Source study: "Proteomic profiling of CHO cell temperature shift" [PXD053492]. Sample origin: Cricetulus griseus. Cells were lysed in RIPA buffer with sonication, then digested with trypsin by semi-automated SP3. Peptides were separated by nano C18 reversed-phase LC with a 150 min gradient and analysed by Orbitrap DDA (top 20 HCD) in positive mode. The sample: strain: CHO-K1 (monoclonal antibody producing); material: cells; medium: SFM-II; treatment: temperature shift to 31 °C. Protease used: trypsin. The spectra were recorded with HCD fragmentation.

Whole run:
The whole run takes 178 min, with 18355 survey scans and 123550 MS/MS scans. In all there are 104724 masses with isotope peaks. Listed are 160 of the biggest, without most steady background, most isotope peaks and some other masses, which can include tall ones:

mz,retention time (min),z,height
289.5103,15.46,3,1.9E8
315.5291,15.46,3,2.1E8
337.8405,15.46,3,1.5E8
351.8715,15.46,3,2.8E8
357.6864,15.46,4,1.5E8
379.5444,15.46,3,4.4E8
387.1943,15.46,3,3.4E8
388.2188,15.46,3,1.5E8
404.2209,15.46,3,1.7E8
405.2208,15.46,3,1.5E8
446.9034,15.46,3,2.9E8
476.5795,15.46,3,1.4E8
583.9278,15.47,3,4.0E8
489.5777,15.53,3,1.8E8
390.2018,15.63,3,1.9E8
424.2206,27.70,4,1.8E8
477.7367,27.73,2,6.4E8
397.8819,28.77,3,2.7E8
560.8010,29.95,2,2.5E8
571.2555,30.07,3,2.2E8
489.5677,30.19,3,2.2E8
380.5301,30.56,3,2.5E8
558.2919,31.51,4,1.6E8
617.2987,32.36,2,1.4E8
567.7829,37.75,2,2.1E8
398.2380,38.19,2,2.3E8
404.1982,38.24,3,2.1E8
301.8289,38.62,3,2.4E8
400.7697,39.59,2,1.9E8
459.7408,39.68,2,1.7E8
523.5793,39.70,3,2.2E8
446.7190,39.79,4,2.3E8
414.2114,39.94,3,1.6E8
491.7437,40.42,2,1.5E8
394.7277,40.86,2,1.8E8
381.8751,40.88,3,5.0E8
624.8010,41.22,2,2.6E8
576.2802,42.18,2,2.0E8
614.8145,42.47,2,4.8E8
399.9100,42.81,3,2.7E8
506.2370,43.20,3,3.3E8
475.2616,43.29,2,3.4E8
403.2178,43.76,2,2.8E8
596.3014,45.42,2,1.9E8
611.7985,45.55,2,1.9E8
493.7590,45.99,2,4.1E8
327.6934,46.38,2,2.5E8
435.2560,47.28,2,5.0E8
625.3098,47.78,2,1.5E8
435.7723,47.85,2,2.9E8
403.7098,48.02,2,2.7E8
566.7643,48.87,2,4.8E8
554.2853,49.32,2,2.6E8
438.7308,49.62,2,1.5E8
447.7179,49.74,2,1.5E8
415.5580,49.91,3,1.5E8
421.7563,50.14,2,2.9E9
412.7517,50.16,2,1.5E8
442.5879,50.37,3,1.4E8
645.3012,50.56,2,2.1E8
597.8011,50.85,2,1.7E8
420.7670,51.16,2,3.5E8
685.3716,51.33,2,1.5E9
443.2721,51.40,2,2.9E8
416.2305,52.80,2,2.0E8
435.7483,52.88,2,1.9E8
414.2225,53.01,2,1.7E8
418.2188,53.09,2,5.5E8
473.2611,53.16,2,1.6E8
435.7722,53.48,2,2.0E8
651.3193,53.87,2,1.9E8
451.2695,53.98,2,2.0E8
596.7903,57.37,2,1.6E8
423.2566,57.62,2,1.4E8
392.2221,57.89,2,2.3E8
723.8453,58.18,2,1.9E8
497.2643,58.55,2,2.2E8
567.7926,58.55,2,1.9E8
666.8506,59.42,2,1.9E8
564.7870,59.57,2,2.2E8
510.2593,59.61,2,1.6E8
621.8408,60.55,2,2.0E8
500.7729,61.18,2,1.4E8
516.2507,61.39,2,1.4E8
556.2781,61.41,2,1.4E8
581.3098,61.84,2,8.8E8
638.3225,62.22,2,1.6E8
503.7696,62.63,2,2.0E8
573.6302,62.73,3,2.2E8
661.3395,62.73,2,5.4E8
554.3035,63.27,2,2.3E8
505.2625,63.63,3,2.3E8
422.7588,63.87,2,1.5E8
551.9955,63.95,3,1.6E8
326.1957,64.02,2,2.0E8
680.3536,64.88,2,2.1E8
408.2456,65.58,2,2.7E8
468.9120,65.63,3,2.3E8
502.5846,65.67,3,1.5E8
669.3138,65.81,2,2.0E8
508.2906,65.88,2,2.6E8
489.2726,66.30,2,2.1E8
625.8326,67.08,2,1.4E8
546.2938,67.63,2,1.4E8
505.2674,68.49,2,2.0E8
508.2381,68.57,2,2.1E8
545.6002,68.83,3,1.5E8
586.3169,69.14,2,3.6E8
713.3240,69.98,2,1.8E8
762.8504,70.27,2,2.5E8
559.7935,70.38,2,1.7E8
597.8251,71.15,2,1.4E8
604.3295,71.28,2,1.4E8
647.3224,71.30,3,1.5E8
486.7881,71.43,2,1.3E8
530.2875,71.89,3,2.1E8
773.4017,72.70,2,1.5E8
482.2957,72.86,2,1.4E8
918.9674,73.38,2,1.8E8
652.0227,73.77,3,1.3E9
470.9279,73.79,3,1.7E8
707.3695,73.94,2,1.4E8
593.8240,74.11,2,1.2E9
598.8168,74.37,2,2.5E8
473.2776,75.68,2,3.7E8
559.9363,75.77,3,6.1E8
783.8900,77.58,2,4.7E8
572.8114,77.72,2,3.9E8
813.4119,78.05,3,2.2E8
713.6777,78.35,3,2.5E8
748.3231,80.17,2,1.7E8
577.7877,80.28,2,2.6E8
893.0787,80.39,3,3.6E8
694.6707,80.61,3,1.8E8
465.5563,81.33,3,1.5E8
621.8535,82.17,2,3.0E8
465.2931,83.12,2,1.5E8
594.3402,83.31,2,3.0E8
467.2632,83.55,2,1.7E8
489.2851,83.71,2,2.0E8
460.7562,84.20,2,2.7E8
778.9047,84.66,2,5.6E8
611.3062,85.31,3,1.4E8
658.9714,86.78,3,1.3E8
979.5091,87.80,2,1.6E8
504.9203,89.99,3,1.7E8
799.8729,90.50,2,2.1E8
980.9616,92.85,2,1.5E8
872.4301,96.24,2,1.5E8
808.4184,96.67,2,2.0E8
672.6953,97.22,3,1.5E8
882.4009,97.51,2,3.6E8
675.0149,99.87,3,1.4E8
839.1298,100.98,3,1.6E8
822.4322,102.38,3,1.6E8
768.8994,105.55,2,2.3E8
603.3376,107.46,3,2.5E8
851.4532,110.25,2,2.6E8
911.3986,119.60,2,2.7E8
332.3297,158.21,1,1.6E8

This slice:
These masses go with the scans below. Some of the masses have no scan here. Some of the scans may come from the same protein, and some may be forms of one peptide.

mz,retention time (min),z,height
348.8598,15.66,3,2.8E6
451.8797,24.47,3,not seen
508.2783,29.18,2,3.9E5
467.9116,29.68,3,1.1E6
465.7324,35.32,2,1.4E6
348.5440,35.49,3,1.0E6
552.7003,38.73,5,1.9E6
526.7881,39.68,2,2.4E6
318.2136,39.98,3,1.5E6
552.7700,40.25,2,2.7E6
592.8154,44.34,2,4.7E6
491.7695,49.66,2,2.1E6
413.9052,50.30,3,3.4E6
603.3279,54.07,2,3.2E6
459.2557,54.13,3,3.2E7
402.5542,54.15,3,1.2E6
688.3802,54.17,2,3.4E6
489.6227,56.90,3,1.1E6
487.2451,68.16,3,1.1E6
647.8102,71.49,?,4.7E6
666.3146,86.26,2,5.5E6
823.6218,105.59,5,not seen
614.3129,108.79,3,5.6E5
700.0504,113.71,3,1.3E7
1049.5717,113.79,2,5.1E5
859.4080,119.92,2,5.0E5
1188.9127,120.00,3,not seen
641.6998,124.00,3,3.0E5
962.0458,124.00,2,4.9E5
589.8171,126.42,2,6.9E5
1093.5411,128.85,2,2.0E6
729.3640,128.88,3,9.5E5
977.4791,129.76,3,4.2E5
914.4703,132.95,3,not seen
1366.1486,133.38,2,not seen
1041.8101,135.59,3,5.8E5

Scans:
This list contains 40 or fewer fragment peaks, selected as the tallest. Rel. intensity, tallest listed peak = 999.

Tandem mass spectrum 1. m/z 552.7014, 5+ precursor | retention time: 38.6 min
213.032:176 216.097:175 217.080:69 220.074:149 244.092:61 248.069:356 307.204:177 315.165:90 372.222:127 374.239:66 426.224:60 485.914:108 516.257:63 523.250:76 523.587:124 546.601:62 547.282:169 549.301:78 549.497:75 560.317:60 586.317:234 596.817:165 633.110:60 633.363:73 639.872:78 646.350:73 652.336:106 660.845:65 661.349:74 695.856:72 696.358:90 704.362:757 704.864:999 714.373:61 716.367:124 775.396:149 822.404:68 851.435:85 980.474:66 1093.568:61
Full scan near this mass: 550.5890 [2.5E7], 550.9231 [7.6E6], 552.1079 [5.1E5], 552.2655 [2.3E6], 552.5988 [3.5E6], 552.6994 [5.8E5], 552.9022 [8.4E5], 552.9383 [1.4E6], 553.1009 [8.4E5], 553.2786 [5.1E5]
Proposed sequence: DDSVKPKPEEEVKPVKEPDIKPQK [low]
From: BRO1 domain-containing protein BROX (Brox, A0A8C2QPJ1), if the peptide is right
Ions assigned: 307.204: y5++ | 372.222: y3 | 549.301: p-NH3^5 | 549.497: p-NH3^5 isotope | 639.872: y11++ | 716.367: b19+++
Likely co-fragmented peptide: SC(cam)SQVLEHQPDNIK [z=3] - 248.069: b2 | 374.239: y3 | 586.317: y5 | 851.435: y7 | 980.474: y8 | 1093.568: y9

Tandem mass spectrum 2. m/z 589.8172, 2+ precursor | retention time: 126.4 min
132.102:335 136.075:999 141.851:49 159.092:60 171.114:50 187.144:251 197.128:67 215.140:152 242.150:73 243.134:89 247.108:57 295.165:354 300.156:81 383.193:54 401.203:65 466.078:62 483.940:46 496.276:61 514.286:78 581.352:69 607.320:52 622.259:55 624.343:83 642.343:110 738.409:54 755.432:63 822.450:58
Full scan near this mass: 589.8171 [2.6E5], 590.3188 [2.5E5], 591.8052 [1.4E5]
Proposed sequence: TLADLQLEYL [high]
From: Aldo-keto reductase family 1 member A1 (AKR1A1, O70473)
Ions assigned: 132.102: y1 | 136.075: imm(Y) | 187.144: a2 | 197.128: b2-H2O | 215.140: b2 | 242.150: int(LQ) | 243.134: int(LE) | 295.165: y2 | 300.156: int(LAD) | 383.193: b4-H2O | 401.203: b4 | 496.276: b5-H2O | 514.286: b5 | 624.343: b6-H2O | 642.343: b6 | 738.409: b7-NH3 | 755.432: b7

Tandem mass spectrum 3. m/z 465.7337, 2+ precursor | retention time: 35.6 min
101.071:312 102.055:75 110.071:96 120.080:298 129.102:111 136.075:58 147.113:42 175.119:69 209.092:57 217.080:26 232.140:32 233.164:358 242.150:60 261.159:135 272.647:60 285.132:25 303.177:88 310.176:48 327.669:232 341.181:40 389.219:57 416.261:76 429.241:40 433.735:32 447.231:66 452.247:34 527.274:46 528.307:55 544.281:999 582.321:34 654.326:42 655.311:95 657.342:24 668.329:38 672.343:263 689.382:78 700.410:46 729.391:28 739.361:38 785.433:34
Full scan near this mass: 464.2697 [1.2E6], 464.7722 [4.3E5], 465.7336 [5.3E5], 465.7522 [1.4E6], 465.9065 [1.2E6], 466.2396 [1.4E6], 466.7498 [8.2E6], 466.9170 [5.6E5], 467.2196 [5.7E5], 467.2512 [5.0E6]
Proposed sequence: TVGEPGSAGR [high]
From: Heat shock factor protein 5 (Hsf5, A0A9J7GHB1)
Ions assigned: 102.055: imm(E) | 175.119: y1 | 232.140: y2 | 272.647: y6++ | 303.177: y3 | 447.231: y5 | 544.281: y6 | 655.311: y7-H2O

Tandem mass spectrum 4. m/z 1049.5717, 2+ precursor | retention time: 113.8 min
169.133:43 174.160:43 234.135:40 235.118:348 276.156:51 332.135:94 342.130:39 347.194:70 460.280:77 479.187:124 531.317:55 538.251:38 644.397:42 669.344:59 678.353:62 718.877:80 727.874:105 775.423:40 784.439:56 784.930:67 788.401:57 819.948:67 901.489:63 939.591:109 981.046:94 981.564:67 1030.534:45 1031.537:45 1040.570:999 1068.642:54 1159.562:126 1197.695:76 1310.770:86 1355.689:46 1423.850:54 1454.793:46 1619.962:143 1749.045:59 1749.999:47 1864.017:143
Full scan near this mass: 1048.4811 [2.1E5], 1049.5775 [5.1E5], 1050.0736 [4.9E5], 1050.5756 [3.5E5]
Proposed sequence: HPDEPVLLEEPVVLALAEK [high]
From: Aldo-keto reductase family 1 member A1 (AKR1A1, O70473)
Ions assigned: 235.118: b2 | 276.156: y2 | 332.135: b3-H2O | 342.130: int(PDE) | 347.194: y3 | 460.280: y4 | 479.187: b4 | 531.317: y5 | 538.251: int(PDEPV) | 644.397: y6 | 669.344: b12-H2O++ | 678.353: b12++ | 718.877: b13-H2O++ | 727.874: b13++ | 775.423: b14-H2O++ | 788.401: b7 | 819.948: b15++ | 901.489: b8 | 939.591: y9 | 981.046: y18++ | 1030.534: b9 | 1031.537: b9 isotope | 1040.570: p-H2O++ | 1068.642: y10 | 1159.562: b10 | 1197.695: y11 | 1310.770: y12 | 1355.689: b12 | 1423.850: y13 | 1619.962: y15 | 1864.017: y17

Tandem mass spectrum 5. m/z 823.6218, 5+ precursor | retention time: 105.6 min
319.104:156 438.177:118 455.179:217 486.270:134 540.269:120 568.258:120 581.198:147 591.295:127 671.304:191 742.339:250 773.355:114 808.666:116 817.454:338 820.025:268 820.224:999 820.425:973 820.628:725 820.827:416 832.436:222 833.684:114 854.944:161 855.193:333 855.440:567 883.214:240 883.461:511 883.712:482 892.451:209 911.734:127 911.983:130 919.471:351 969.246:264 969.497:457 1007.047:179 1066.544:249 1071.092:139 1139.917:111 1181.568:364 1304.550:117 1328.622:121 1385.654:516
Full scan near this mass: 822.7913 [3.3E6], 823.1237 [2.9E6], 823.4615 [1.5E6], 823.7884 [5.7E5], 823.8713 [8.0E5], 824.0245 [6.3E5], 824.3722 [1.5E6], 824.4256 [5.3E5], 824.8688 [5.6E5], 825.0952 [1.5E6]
Proposed sequence: QIDDILSVASVRPAVLQVEC(cam)HPYLAQNELIAHC(cam)QAR [low]
From: Aldo-keto reductase family 1 member A1 (AKR1A1, O70473), if the peptide is right
Ions assigned: 455.179: b4-NH3 | 540.269: y9-H2O++ | 568.258: b5-NH3 | 671.304: y5 | 742.339: y6 | 820.025: p-H2O^5 | 820.224: p-NH3^5 | 820.425: p-NH3^5 isotope | 820.628: p-NH3^5 2nd isotope | 820.827: p-NH3^5 3rd isotope | 855.440: y7 | 892.451: y15++
Likely co-fragmented peptide: TC(cam)GFDFSGAIEDISK [z=2] - 319.104: b3 | 591.295: y5 | 832.436: y8 | 919.471: y9 | 1066.544: y10 | 1181.568: y11 | 1385.654: y13

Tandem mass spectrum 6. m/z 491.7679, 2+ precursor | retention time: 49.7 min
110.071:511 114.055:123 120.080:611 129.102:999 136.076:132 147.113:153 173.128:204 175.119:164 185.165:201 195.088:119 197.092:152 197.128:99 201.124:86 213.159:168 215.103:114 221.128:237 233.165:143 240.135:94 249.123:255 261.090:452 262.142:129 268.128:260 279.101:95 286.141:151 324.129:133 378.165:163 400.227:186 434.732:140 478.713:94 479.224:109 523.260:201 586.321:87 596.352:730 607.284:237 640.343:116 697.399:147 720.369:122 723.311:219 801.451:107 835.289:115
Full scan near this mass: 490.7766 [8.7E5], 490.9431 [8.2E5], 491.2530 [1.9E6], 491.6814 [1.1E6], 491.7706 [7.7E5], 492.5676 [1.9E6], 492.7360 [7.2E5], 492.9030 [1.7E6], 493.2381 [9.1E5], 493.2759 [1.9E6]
Proposed sequence: (ac)-ATATPVPQR [high]
From: Lamin-B1 (Lmnb1, A0A8C2QNY5)
Ions assigned: 114.055: b1 | 175.119: y1 | 197.092: b2-H2O | 215.103: b2 | 268.128: b3-H2O | 286.141: b3 | 400.227: y3 | 596.352: y5 | 697.399: y6

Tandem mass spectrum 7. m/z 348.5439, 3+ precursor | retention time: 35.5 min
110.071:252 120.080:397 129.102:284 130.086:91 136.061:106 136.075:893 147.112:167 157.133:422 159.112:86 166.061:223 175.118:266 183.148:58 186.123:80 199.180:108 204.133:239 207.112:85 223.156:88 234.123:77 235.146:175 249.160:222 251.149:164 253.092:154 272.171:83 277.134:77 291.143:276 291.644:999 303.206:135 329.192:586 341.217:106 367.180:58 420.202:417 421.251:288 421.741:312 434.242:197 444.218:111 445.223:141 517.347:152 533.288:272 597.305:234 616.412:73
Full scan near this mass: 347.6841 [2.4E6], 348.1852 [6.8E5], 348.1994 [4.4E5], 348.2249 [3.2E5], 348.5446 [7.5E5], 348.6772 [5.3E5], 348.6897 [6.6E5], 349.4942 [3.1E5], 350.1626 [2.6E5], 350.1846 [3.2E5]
Proposed sequence: AIQDVTIKR [fairly high]
From: RING finger protein 214 (Rnf214, G3IAK3)
Ions assigned: 157.133: a2 | 175.118: y1 | 421.251: y7-H2O++ | 421.741: y7-NH3++ | 517.347: y4 | 616.412: y5

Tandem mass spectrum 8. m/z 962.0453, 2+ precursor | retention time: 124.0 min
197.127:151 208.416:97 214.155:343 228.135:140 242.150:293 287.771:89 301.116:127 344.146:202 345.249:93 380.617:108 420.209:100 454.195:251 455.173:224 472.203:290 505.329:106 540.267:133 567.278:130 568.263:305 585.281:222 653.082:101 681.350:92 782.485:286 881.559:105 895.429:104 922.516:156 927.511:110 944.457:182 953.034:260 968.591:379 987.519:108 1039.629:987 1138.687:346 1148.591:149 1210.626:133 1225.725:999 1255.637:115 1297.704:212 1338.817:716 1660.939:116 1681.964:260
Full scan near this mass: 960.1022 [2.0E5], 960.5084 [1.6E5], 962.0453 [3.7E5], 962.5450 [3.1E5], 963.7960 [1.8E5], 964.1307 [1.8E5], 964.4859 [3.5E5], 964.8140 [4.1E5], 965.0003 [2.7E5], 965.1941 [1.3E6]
Proposed sequence: QIDDILSVASVRPAVLQV [high]
From: Aldo-keto reductase family 1 member A1 (AKR1A1, O70473)
Ions assigned: 214.155: a2 | 228.135: y2-H2O | 242.150: b2 | 344.146: int(IDD) | 454.195: b4-H2O | 455.173: b4-NH3 | 472.203: b4 | 567.278: b5-H2O | 568.263: b5-NH3 | 585.281: b5 | 681.350: b6-NH3 | 782.485: y7 | 881.559: y8 | 953.034: p-H2O++ | 968.591: y9 | 1039.629: y10 | 1138.687: y11 | 1225.725: y12 | 1297.704: b12 | 1338.817: y13 | 1660.939: b16-NH3 | 1681.964: y16

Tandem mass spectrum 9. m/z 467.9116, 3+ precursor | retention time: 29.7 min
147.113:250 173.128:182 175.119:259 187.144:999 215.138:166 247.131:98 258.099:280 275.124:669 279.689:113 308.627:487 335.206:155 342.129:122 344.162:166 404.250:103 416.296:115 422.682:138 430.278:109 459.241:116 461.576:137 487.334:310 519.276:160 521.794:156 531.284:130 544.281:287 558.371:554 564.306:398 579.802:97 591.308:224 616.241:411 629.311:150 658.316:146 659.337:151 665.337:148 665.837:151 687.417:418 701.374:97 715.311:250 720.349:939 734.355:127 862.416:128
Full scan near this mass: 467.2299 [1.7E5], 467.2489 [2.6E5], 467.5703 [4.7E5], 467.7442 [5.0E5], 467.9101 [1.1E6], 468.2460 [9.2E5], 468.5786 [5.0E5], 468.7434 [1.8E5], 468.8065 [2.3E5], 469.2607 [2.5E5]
Proposed sequence: HHPEDVEAALRK [high]
From: Aldo-keto reductase family 1 member A1 (AKR1A1, O70473)
Ions assigned: 147.113: y1 | 247.131: a2 | 275.124: b2 | 279.689: y5++ | 308.627: b5++ | 335.206: y6-H2O++ | 342.129: int(PED) | 416.296: y3 | 422.682: b7++ | 487.334: y4 | 558.371: y5 | 564.306: y10++ | 616.241: b5 | 687.417: y6 | 715.311: b6

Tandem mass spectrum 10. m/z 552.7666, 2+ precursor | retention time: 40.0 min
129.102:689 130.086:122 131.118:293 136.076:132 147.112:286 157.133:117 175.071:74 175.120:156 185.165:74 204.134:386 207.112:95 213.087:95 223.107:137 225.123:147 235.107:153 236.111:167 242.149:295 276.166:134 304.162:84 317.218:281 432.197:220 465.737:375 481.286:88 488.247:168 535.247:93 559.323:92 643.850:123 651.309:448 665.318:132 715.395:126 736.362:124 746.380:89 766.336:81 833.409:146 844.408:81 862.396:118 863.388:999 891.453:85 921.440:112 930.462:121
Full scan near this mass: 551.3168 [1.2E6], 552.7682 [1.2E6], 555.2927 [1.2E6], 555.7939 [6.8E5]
Proposed sequence: IQPDYPSER [high]
From: Histone deacetylase complex subunit SAP130 isoform X1 (Sap130, A0A8C2QEI8)
Ions assigned: 136.076: imm(Y) | 175.120: y1 | 225.123: b2-NH3 | 236.111: y4-NH3++ | 242.149: b2 | 304.162: y2 | 432.197: y7++ | 488.247: y4 | 651.309: y5 | 766.336: y6 | 863.388: y7

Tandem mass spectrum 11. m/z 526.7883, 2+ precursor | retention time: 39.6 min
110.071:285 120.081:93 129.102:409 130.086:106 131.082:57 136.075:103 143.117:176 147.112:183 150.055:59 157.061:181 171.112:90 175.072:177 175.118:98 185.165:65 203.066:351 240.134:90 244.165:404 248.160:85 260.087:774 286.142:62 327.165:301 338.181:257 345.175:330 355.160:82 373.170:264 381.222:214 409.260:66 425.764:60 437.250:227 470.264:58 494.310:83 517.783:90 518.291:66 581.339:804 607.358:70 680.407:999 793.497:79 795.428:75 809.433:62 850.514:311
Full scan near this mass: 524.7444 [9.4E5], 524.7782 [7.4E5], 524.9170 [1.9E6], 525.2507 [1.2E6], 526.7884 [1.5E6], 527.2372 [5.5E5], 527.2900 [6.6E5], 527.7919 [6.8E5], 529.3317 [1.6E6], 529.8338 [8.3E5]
Proposed sequence: SDGLVSIHPK [high]
From: ATP-dependent DNA/RNA helicase DHX36 (Dhx36, A0A8C2M474)
Ions assigned: 110.071: imm(H) | 129.102: y1-H2O | 130.086: y1-NH3 | 143.117: int(GL-CO) | 147.112: y1 | 171.112: int(GL) | 175.072: a2 | 203.066: b2 | 244.165: y2 | 260.087: b3 | 286.142: int(DGL) | 338.181: int(SIH) | 345.175: a4 | 355.160: b4-H2O | 373.170: b4 | 381.222: y3 | 425.764: y8++ | 437.250: int(VSIH) | 494.310: y4 | 517.783: p-H2O++ | 581.339: y5 | 680.407: y6 | 793.497: y7 | 850.514: y8

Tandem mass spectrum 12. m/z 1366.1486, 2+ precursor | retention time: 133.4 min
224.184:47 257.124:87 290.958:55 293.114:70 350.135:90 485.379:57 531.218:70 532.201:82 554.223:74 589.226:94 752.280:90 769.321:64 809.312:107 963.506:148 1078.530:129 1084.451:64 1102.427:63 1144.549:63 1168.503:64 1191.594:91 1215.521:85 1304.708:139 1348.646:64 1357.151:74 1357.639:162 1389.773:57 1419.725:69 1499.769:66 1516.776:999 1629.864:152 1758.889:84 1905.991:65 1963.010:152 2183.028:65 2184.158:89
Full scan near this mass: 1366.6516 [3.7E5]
Proposed sequence: QQYEGYGFEIPDILDANNLQTFR [high]
From: Translation machinery-associated protein 16 (Tma16, A0A061IN09)
Ions assigned: 257.124: b2 | 293.114: int(YE) | 350.135: int(YEG) | 531.218: b4-H2O | 532.201: b4-NH3 | 589.226: b5-NH3 | 752.280: b6-NH3 | 769.321: b6 | 809.312: b7-NH3 | 963.506: y8 | 1078.530: y9 | 1084.451: b9-H2O | 1102.427: b9 | 1191.594: y10 | 1215.521: b10 | 1304.708: y11 | 1357.151: p-H2O++ | 1357.639: p-NH3++ | 1419.725: y12 | 1499.769: y13-NH3 | 1516.776: y13 | 1629.864: y14 | 1758.889: y15 | 1905.991: y16 | 1963.010: y17

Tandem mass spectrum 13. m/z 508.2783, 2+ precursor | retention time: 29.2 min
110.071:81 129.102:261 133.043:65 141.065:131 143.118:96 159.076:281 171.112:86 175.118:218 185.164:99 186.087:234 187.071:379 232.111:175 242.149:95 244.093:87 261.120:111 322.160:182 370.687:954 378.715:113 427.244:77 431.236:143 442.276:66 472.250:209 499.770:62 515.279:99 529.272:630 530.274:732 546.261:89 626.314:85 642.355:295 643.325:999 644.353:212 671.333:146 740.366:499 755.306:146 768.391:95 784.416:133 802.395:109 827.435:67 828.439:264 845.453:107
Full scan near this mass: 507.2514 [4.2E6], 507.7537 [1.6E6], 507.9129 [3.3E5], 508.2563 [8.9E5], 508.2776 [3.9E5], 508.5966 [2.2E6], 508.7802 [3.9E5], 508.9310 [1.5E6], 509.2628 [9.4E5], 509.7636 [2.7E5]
Proposed sequence: VASSTQPLGR [fairly high]
From: RING finger protein 214 (Rnf214, G3IAK3)
Ions assigned: 143.118: a2 | 171.112: b2 | 175.118: y1 | 442.276: y4 | 499.770: p-NH3++ | 671.333: b7 | 784.416: b8 | 827.435: y8-H2O | 845.453: y8

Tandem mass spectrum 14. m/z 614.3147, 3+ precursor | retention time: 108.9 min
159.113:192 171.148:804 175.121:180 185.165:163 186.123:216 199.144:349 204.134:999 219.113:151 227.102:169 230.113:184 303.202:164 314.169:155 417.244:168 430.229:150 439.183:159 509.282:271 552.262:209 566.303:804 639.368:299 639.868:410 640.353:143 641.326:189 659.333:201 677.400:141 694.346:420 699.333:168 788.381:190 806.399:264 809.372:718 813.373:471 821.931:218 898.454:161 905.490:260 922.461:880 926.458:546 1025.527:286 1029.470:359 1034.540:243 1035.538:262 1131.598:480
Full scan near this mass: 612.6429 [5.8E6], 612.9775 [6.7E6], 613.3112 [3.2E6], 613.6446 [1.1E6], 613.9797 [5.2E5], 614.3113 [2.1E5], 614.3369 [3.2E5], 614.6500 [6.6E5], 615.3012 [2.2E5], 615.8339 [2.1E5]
Proposed sequence: TTQVTQFILDNYIER [high]
From: ATP-dependent DNA/RNA helicase DHX36 (Dhx36, A0A8C2M474)
Ions assigned: 175.121: y1 | 417.244: y3 | 430.229: b4 | 641.326: b6-H2O | 659.333: b6 | 694.346: y5 | 788.381: b7-H2O | 806.399: b7 | 809.372: y6 | 922.461: y7 | 1035.538: y8

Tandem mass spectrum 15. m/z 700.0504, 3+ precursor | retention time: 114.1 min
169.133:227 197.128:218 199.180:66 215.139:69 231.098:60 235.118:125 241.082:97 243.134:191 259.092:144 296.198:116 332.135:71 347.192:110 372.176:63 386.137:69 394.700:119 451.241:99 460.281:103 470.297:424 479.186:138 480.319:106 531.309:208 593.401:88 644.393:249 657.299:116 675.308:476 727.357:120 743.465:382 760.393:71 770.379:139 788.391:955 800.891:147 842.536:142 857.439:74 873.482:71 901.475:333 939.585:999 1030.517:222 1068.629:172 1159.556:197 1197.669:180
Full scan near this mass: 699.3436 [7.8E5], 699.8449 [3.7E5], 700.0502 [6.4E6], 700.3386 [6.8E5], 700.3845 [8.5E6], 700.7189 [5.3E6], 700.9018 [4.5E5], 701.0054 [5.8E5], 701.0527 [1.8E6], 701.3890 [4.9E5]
Same neutral mass as scan 4, at another charge and at about the same time. The peaks in common include that scan's b9, b10, y3, y5, y6, y9, y10 and y11.
Proposed sequence: HPDEPVLLEEPVVLALAEK [high]
From: Aldo-keto reductase family 1 member A1 (AKR1A1, O70473)
Ions assigned: 169.133: int(PV-CO) | 197.128: int(PV) | 215.139: int(LE-CO) | 231.098: int(EE-CO) | 235.118: b2 | 241.082: int(EE-H2O) | 243.134: int(LE) | 259.092: int(EE) | 296.198: int(PVV) | 332.135: b3-H2O | 347.192: y3 | 372.176: int(LEE) | 394.700: b7++ | 451.241: b8++ | 470.297: y9++ | 479.186: b4 | 480.319: int(PVVLA) | 531.309: y5 | 593.401: int(PVVLAL) | 644.393: y6 | 657.299: b6-H2O | 675.308: b6 | 743.465: y7 | 760.393: a7 | 770.379: b7-H2O | 788.391: b7 | 842.536: y8 | 873.482: a8 | 901.475: b8 | 939.585: y9 | 1030.517: b9 | 1068.629: y10 | 1159.556: b10 | 1197.669: y11

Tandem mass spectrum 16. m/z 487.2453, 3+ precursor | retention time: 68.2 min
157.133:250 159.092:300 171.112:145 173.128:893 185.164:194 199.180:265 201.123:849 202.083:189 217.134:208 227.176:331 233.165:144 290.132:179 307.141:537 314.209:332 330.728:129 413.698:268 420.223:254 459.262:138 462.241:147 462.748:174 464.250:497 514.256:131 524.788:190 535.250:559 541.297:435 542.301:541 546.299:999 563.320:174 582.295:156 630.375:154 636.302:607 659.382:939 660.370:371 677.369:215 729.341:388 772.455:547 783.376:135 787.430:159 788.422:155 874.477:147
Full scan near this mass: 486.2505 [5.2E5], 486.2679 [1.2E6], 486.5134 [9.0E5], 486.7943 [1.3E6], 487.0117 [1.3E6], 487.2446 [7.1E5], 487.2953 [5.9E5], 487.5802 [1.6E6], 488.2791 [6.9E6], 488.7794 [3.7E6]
Proposed sequence: KTSFVNFTDIC(cam)K [high]
From: Eukaryotic translation initiation factor 2 subunit 2 (Eif2s2, G3HAN5)
Ions assigned: 159.092: b3++ | 307.141: y2 | 420.223: y3 | 464.250: b4 | 535.250: y4 | 546.299: b5-NH3 | 563.320: b5 | 636.302: y5 | 677.369: b6 | 783.376: y6

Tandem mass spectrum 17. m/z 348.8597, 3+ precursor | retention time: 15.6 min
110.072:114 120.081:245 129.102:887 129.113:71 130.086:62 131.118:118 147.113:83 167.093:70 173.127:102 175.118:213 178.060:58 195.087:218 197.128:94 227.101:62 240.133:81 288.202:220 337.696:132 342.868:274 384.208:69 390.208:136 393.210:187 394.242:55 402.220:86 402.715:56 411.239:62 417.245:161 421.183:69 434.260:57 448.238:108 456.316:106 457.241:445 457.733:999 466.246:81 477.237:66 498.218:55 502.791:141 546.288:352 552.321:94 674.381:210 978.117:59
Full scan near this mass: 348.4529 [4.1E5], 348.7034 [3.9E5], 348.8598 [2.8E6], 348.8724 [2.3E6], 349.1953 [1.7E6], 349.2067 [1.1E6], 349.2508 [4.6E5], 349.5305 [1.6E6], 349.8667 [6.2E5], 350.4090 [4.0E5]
Proposed sequence: LQEKEELR [high]
From: Lamin-B1 (Lmnb1, A0A8C2QNY5)
Ions assigned: 129.113: imm(R) | 175.118: y1 | 288.202: y2 | 337.696: y5++ | 393.210: y6-H2O++ | 402.220: y6++ | 417.245: y3 | 457.241: y7-H2O++ | 457.733: y7-NH3++ | 466.246: y7++ | 546.288: y4 | 674.381: y5

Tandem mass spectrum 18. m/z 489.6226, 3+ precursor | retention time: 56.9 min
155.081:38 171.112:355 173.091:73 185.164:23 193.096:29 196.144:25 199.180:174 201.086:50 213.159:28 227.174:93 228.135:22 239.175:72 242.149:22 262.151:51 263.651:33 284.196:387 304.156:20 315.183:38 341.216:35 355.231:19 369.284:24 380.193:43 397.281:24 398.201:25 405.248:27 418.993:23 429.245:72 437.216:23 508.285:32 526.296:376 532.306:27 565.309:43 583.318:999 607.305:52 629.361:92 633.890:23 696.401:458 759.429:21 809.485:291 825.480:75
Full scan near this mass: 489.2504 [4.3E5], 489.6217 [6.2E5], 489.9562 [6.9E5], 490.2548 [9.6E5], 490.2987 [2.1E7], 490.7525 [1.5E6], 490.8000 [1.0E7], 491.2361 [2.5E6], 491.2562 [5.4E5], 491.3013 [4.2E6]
Proposed sequence: AELSLKPVPGAGVTK [fairly high]
From: Zinc finger CCCH domain-containing protein 7A isoform X1 (Zc3h7a, A0A9J7GAP7)
Ions assigned: 173.091: a2 | 201.086: b2 | 315.183: y7++ | 532.306: y6 | 629.361: y7 | 633.890: y13++ | 825.480: y9

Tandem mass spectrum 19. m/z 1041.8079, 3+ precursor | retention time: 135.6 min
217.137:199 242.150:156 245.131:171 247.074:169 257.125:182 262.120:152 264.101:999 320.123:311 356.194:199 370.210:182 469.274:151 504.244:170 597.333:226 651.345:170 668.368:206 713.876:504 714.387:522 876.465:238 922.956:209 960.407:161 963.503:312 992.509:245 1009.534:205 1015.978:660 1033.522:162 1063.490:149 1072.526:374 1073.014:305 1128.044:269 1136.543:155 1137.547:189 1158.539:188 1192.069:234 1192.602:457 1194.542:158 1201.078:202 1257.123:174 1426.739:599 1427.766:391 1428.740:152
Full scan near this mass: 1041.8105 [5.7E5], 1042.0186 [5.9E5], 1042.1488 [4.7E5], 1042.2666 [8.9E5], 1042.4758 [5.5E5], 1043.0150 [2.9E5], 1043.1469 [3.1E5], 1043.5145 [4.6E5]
Proposed sequence: GDFLASLENDIKPAFGTNQEDYASYIMN [low]
From: Vesicle-fusing ATPase (NSF, P18708), if the peptide is right
Ions assigned: 247.074: y2-NH3 | 264.101: y2 | 320.123: b3 | 504.244: b5 | 1158.539: b11-NH3

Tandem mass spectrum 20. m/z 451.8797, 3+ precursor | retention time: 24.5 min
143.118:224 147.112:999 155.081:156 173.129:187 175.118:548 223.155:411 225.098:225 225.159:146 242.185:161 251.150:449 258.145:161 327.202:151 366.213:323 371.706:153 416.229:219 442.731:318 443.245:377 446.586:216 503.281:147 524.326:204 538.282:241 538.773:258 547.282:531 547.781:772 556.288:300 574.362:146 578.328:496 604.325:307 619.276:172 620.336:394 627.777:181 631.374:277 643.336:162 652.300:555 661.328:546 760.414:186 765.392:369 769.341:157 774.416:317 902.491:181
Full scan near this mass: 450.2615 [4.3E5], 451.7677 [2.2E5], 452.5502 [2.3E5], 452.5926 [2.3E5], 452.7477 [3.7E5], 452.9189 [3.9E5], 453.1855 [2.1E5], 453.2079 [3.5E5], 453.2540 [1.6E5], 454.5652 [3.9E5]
Proposed sequence: no peptide assigned

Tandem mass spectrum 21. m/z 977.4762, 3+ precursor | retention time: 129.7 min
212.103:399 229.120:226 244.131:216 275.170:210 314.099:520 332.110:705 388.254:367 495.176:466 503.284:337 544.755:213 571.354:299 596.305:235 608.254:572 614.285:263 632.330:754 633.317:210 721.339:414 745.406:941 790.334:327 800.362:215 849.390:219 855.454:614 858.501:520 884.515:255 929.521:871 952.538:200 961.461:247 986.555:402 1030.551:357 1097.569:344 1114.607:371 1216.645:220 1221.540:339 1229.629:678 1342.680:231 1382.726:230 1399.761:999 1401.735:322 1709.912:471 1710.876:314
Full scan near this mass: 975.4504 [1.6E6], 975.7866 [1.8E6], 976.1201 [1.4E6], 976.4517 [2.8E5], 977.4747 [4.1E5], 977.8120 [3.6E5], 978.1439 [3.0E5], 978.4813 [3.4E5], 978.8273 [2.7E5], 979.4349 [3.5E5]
Proposed sequence: DSEYLLQENEPNVGLDQQLLEDLQK [high]
From: ATP-dependent DNA/RNA helicase DHX36 (Dhx36, A0A8C2M474)
Ions assigned: 212.103: int(PN) | 229.120: int(LD) | 275.170: y2 | 314.099: b3-H2O | 332.110: b3 | 388.254: y3 | 495.176: b4 | 503.284: y4 | 596.305: int(PNVGLD) | 608.254: b5 | 632.330: y5 | 721.339: b6 | 745.406: y6 | 849.390: b7 | 855.454: y15++ | 858.501: y7 | 986.555: y8 | 1097.569: y9-NH3 | 1114.607: y9 | 1221.540: b10 | 1229.629: y10 | 1382.726: y12-NH3 | 1399.761: y12 | 1709.912: y15

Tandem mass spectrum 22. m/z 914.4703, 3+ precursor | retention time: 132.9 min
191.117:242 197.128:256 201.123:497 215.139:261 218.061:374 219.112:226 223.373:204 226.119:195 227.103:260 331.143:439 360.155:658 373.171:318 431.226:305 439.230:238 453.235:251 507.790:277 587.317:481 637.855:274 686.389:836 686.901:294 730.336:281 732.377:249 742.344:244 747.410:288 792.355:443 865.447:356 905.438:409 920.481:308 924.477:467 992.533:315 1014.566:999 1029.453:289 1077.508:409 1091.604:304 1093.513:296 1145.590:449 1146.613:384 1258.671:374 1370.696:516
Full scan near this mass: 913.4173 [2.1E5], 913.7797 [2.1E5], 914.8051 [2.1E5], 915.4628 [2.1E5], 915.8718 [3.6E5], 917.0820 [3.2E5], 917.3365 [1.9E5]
Proposed sequence: SLEASMPGAQVLGNQIMPGLLNMEIK [low]
From: Zinc finger CCCH domain-containing protein 7A isoform X1 (Zc3h7a, A0A9J7GAP7), if the peptide is right
Ions assigned: 201.123: b2 | 226.119: int(PGA) | 507.790: y9++ | 747.410: y6 | 1014.566: y9 | 1145.590: y10 | 1258.671: y11

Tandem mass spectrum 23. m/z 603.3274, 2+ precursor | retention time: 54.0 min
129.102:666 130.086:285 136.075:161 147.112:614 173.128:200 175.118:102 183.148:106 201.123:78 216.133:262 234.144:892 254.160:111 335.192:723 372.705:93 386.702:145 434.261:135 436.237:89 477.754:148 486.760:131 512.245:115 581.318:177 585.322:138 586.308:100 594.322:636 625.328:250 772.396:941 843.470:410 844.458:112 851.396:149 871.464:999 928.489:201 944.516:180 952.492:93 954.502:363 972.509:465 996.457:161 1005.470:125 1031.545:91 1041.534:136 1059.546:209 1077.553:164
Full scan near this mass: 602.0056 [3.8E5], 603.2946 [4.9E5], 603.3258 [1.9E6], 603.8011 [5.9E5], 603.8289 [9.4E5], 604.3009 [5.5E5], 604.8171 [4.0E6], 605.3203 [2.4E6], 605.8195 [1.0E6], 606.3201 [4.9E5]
Proposed sequence: PREELFVTSK [high]
From: Aldo-keto reductase family 1 member A1 (AKR1A1, O70473)
Ions assigned: 129.102: y1-H2O | 130.086: y1-NH3 | 147.112: y1 | 173.128: int(VT-CO) | 201.123: int(VT) | 216.133: y2-H2O | 234.144: y2 | 254.160: b2 | 335.192: y3 | 386.702: b6++ | 434.261: y4 | 436.237: b7++ | 477.754: b8-H2O++ | 486.760: b8++ | 512.245: b4 | 594.322: p-H2O++ | 625.328: b5 | 772.396: b6 | 843.470: a7 | 871.464: b7 | 944.516: a8 | 952.492: y8 | 954.502: b8-H2O | 972.509: b8 | 1031.545: a9 | 1041.534: b9-H2O | 1059.546: b9

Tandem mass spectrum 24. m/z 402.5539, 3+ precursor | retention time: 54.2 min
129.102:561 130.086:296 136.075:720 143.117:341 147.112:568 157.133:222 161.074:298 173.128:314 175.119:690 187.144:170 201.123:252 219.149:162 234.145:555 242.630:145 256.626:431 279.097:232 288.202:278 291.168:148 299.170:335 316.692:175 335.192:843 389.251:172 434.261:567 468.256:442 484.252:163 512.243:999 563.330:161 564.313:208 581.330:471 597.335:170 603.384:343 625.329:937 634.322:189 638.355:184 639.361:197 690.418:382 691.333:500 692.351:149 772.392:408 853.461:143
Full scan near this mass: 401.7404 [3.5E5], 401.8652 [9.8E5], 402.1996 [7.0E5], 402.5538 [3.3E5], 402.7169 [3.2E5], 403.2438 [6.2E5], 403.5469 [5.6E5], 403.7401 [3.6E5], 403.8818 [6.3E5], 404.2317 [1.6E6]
The same neutral mass as scan 23, in a different charge state and at about the same time. Recurring here: that scan's b4, b5, b6, y1, y2, y3 and y4.
Proposed sequence: PREELFVTSK [high]
From: Aldo-keto reductase family 1 member A1 (AKR1A1, O70473)
Ions assigned: 129.102: y1-H2O | 130.086: y1-NH3 | 147.112: y1 | 173.128: int(VT-CO) | 201.123: int(VT) | 234.145: y2 | 256.626: b4++ | 291.168: y5++ | 335.192: y3 | 434.261: y4 | 484.252: a4 | 512.243: b4 | 581.330: y5 | 597.335: a5 | 625.329: b5 | 772.392: b6 | 853.461: b7-H2O

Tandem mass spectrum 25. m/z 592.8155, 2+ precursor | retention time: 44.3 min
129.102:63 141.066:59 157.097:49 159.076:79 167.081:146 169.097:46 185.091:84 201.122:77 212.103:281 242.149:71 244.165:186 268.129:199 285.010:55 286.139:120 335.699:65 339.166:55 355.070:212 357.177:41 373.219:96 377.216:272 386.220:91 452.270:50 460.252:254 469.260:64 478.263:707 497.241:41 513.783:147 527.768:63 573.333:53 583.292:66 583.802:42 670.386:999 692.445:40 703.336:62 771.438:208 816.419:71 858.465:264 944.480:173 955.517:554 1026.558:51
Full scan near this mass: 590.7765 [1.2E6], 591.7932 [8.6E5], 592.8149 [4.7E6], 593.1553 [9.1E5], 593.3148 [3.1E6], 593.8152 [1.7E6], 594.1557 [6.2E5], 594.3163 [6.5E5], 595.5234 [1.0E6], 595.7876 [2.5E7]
Proposed sequence: ASAPSTPLSPTR [high]
From: Lamin-B1 (Lmnb1, A0A8C2QNY5)
Ions assigned: 141.066: b2-H2O | 157.097: int(PS-CO) | 159.076: b2 | 167.081: int(PS-H2O) | 169.097: int(AP) | 185.091: int(PS) | 201.122: int(LS) | 212.103: b3-H2O | 268.129: int(PST-H2O) | 286.139: int(PST) | 335.699: y6++ | 357.177: int(APST) | 373.219: y3 | 377.216: y7-H2O++ | 386.220: y7++ | 460.252: y4 | 469.260: y9-H2O++ | 478.263: y9++ | 497.241: b6-H2O | 513.783: y10++ | 573.333: y5 | 583.802: p-H2O++ | 670.386: y6 | 771.438: y7 | 858.465: y8 | 955.517: y9 | 1026.558: y10

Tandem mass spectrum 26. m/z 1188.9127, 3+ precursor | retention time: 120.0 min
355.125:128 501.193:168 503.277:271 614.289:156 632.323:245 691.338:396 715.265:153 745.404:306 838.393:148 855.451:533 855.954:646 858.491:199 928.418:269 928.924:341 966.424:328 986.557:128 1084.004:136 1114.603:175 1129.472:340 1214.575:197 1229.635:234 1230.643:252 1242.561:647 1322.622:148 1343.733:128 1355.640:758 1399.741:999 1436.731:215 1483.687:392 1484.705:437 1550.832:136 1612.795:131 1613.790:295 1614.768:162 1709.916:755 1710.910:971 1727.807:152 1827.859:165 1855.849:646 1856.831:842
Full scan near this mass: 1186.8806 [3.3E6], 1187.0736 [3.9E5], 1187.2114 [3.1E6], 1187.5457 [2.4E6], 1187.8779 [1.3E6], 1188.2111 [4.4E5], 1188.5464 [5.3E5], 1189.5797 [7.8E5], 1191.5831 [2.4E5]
Against scan 21, this peptide measures about 634.31 Da heavier. Shared peaks include that scan's y6, y7, y8, y9, y10, y12, y15 and y15++. Shifted by that mass: that scan's b3 to 966.424 (b8 here), b4 to 1129.472 (b9 here), b5 to 1242.561 (b10 here), b6 to 1355.640 (b11 here), b7 to 1483.687 (b12 here).
Proposed sequence: SYIDRDSEYLLQENEPNVGLDQQLLEDLQK [fairly high]
From: ATP-dependent DNA/RNA helicase DHX36 (Dhx36, A0A8C2M474)
Ions assigned: 501.193: int(QENE) | 503.277: y4 | 632.323: y5 | 745.404: y6 | 855.451: y15++ | 855.954: y15++ isotope | 858.491: y7 | 928.418: b15++ | 928.924: b15++ isotope | 966.424: b8 | 986.557: y8 | 1114.603: y9 | 1129.472: b9 | 1229.635: y10 | 1230.643: y10 isotope | 1242.561: b10 | 1355.640: b11 | 1399.741: y12 | 1483.687: b12 | 1709.916: y15 | 1710.910: y15 isotope | 1855.849: b15

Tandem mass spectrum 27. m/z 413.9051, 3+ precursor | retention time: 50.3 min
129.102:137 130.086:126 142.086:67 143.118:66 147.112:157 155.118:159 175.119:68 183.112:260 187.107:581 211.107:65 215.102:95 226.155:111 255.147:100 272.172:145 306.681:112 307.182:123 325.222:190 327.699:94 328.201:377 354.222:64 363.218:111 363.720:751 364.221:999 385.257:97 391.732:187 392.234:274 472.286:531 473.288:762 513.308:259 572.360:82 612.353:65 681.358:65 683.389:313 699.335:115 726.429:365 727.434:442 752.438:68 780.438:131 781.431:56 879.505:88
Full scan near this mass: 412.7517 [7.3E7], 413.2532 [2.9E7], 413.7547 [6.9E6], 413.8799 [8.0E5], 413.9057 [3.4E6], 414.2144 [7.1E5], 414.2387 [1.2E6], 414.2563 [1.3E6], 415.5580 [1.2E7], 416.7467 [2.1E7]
Proposed sequence: DVDVVRPNVVK [fairly high]
From: Small ribosomal subunit protein bS6m (A0A8C2LKA2)
Ions assigned: 129.102: y1-H2O | 130.086: y1-NH3 | 147.112: y1 | 187.107: a2 | 215.102: b2 | 513.308: y9++ | 781.431: b7

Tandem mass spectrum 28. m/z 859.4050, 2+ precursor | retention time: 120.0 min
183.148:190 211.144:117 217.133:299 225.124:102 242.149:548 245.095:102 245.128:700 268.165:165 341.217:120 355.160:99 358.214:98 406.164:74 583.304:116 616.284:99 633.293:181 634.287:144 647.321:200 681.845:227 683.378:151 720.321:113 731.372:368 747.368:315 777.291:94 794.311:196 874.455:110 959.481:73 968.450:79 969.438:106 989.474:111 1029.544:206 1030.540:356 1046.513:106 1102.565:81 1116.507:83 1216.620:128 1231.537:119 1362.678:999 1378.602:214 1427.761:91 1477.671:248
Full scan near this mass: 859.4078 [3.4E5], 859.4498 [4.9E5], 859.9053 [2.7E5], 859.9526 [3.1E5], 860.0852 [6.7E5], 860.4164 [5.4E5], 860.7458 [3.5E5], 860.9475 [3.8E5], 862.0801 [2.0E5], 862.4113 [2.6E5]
Proposed sequence: IQVFDFTFSPEEMK [fairly high]
From: Aldo-keto reductase family 1 member A1 (AKR1A1, O70473)
Ions assigned: 225.124: b2-NH3 | 242.149: b2 | 341.217: b3 | 633.293: y5 | 720.321: y6

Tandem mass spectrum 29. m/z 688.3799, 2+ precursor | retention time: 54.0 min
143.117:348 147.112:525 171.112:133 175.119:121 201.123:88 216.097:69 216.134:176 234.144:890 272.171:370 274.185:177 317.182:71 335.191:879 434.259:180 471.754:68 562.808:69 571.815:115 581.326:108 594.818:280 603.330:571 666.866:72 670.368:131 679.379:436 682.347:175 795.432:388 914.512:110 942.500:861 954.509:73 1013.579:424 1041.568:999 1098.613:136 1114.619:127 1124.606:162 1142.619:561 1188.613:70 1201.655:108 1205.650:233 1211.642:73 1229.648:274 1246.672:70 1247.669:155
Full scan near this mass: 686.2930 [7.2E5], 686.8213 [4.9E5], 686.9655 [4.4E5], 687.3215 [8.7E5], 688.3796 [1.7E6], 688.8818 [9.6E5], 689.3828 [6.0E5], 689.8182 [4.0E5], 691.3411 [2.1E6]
Compared with scan 23, this peptide measures about 170.11 Da heavier. Recurring here: that scan's y1, y2, y3 and y4. Moved by the same mass, divided by the ion's charge: scan 23's b4 to 682.347 (b6 here), b5 to 795.432 (b7 here), b6 to 942.500 (b8 here), b6++ to 471.754 (b8++ here), b7 to 1041.568 (b9 here).
Proposed sequence: AVPREELFVTSK [high]
From: Aldo-keto reductase family 1 member A1 (AKR1A1, O70473)
Ions assigned: 143.117: a2 | 147.112: y1 | 171.112: b2 | 201.123: int(VT) | 216.134: y2-H2O | 234.144: y2 | 317.182: y3-H2O | 335.191: y3 | 434.259: y4 | 471.754: b8++ | 562.808: b10-H2O++ | 571.815: b10++ | 581.326: y5 | 594.818: y10-NH3++ | 603.330: y10++ | 679.379: p-H2O++ | 682.347: b6 | 795.432: b7 | 914.512: a8 | 942.500: b8 | 1013.579: a9 | 1041.568: b9 | 1114.619: a10 | 1124.606: b10-H2O | 1142.619: b10 | 1188.613: y10-NH3 | 1201.655: a11 | 1205.650: y10 | 1211.642: b11-H2O | 1229.648: b11

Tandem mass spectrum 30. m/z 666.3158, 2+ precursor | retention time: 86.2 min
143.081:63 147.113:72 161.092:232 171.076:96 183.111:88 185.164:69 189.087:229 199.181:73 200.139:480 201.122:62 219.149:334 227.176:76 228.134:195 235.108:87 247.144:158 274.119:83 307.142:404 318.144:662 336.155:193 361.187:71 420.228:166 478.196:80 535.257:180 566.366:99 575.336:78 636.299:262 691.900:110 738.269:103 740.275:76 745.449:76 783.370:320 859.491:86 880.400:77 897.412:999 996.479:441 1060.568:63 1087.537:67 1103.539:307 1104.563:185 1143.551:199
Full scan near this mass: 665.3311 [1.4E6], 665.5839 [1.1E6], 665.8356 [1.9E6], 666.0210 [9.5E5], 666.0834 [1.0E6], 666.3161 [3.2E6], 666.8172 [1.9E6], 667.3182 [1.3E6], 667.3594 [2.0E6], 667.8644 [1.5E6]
Relative to scan 16, the neutral mass is about 128.10 Da lighter. The peaks in common include scan 16's y2, y3, y4, y5 and y6. Moved by the same mass: that scan's b4 to 336.155 (b3 here).
Proposed sequence: TSFVNFTDIC(cam)K [high]
From: Eukaryotic translation initiation factor 2 subunit 2 (Eif2s2, G3HAN5)
Ions assigned: 147.113: y1 | 161.092: a2 | 171.076: b2-H2O | 189.087: b2 | 219.149: int(FV-CO) | 235.108: int(SF) | 247.144: int(FV) | 274.119: int(IC(cam)) | 307.142: y2 | 318.144: b3-H2O | 336.155: b3 | 361.187: int(FVN) | 420.228: y3 | 478.196: int(NFTD) | 535.257: y4 | 636.299: y5 | 783.370: y6 | 897.412: y7 | 996.479: y8 | 1143.551: y9

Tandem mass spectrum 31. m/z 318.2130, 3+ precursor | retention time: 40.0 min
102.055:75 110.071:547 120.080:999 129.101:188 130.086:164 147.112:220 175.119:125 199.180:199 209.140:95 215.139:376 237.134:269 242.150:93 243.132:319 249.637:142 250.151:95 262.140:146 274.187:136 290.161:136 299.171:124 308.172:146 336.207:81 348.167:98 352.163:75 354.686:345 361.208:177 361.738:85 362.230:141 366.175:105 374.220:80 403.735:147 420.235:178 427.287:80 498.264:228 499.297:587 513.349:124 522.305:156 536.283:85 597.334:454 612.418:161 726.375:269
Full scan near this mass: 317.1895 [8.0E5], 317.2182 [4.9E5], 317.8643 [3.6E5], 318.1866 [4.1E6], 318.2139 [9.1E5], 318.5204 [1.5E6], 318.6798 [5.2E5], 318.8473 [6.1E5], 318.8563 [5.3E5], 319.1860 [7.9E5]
Proposed sequence: VLQVLKPR [fairly high]
From: Glycerophosphodiester phosphodiesterase 1 (Gde1, G3ICV9)
Ions assigned: 175.119: y1 | 362.230: y6-NH3++ | 427.287: y7++ | 513.349: y4 | 612.418: y5
Likely co-fragmented peptide: ILEVHVDK [z=3] - 147.112: y1 | 262.140: y2 | 361.208: y3 | 498.264: y4 | 597.334: y5 | 726.375: y6

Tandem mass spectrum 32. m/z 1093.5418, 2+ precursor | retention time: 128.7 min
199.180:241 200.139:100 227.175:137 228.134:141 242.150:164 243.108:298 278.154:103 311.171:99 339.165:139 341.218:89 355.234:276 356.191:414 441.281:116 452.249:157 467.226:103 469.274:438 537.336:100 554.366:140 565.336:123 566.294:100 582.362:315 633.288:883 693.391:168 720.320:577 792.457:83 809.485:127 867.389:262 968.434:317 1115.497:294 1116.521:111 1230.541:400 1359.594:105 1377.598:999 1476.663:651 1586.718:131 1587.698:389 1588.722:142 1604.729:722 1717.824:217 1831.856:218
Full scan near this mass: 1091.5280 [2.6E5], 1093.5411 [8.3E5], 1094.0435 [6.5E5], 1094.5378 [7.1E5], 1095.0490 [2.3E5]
Compared with scan 28, this peptide measures about 468.27 Da heavier. The peaks in common include that scan's y5 and y6. Moved by the same mass: that scan's b3 to 809.485 (b7 here).
Proposed sequence: ILQNIQVFDFTFSPEEMK [high]
From: Aldo-keto reductase family 1 member A1 (AKR1A1, O70473)
Ions assigned: 199.180: a2 | 200.139: int(NI-CO) | 227.175: b2 | 228.134: int(NI) | 242.150: int(LQ) | 243.108: int(QN) | 278.154: y2 | 341.218: int(IQV) | 355.234: b3 | 356.191: int(LQN) | 441.281: a4 | 452.249: b4-NH3 | 469.274: b4 | 554.366: a5 | 565.336: b5-NH3 | 582.362: b5 | 633.288: y5 | 693.391: b6-NH3 | 720.320: y6 | 792.457: b7-NH3 | 809.485: b7 | 867.389: y7 | 968.434: y8 | 1115.497: y9 | 1230.541: y10 | 1359.594: y11-H2O | 1377.598: y11 | 1476.663: y12 | 1586.718: y13-H2O | 1587.698: y13-NH3 | 1604.729: y13 | 1717.824: y14 | 1831.856: y15

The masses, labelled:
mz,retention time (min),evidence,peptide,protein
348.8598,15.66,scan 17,LQEKEELR,Lmnb1
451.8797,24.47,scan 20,unassigned,-
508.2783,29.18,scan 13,VASSTQPLGR,Rnf214
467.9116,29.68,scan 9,HHPEDVEAALRK,AKR1A1
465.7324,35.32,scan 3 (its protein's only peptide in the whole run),TVGEPGSAGR,Hsf5 (rests on one peptide)
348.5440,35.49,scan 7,AIQDVTIKR,Rnf214
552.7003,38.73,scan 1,DDSVKPKPEEEVKPVKEPDIKPQK (uncertain),"Brox, if the peptide is right"
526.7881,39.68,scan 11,SDGLVSIHPK,Dhx36
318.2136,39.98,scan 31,VLQVLKPR,Gde1
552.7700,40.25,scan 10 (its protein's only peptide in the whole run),IQPDYPSER,Sap130 (rests on one peptide)
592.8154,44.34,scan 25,ASAPSTPLSPTR,Lmnb1
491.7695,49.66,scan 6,(ac)-ATATPVPQR,Lmnb1
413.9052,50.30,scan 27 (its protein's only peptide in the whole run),DVDVVRPNVVK,Small ribosomal subunit protein bS6m (A0A8C2LKA2) (rests on one peptide)
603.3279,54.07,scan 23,PREELFVTSK,AKR1A1
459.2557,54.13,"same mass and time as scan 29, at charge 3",AVPREELFVTSK,AKR1A1
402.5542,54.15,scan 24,PREELFVTSK,AKR1A1
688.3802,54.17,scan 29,AVPREELFVTSK,AKR1A1
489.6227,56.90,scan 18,AELSLKPVPGAGVTK,Zc3h7a
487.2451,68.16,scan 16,KTSFVNFTDIC(cam)K,Eif2s2
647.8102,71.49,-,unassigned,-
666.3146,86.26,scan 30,TSFVNFTDIC(cam)K,Eif2s2
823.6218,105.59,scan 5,QIDDILSVASVRPAVLQVEC(cam)HPYLAQNELIAHC(cam)QAR (uncertain),"AKR1A1, if the peptide is right"
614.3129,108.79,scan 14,TTQVTQFILDNYIER,Dhx36
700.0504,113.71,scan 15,HPDEPVLLEEPVVLALAEK,AKR1A1
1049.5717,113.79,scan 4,HPDEPVLLEEPVVLALAEK,AKR1A1
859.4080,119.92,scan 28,IQVFDFTFSPEEMK,AKR1A1
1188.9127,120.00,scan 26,SYIDRDSEYLLQENEPNVGLDQQLLEDLQK,Dhx36
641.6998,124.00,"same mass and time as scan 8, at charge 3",QIDDILSVASVRPAVLQV,AKR1A1
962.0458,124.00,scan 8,QIDDILSVASVRPAVLQV,AKR1A1
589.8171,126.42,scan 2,TLADLQLEYL,AKR1A1
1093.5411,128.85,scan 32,ILQNIQVFDFTFSPEEMK,AKR1A1
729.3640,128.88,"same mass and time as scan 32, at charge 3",ILQNIQVFDFTFSPEEMK,AKR1A1
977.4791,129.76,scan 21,DSEYLLQENEPNVGLDQQLLEDLQK,Dhx36
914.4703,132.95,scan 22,SLEASMPGAQVLGNQIMPGLLNMEIK (uncertain),"Zc3h7a, if the peptide is right"
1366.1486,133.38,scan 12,QQYEGYGFEIPDILDANNLQTFR,Tma16
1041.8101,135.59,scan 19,GDFLASLENDIKPAFGTNQEDYASYIMN (uncertain),"NSF, if the peptide is right"

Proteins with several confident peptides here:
- Scans 2, 4, 8, 9, 15, 23, 24, 28, 29 and 32: 8 peptides of Aldo-keto reductase family 1 member A1 (AKR1A1, O70473). These scans cover residues 68-79, 85-106, 167-184, 221-239 and 269-286 of its 324 residues. Scan 5 may belong here too.
- Scans 6, 17 and 25: 3 peptides of Lamin-B1 (Lmnb1, A0A8C2QNY5). These scans cover residues 2-10, 15-26 and 30-37 of its 587 residues.
- Scans 7 and 13: 2 peptides of RING finger protein 214 (Rnf214, G3IAK3). These scans cover residues 278-286 and 610-619 of its 703 residues.
- Scans 11, 14, 21 and 26: 4 peptides of ATP-dependent DNA/RNA helicase DHX36 (Dhx36, A0A8C2M474). These scans cover residues 157-186, 233-247 and 859-868 of its 1004 residues.
- Scans 16 and 30: 2 peptides of Eukaryotic translation initiation factor 2 subunit 2 (Eif2s2, G3HAN5). These scans cover residues 216-227 of its 333 residues.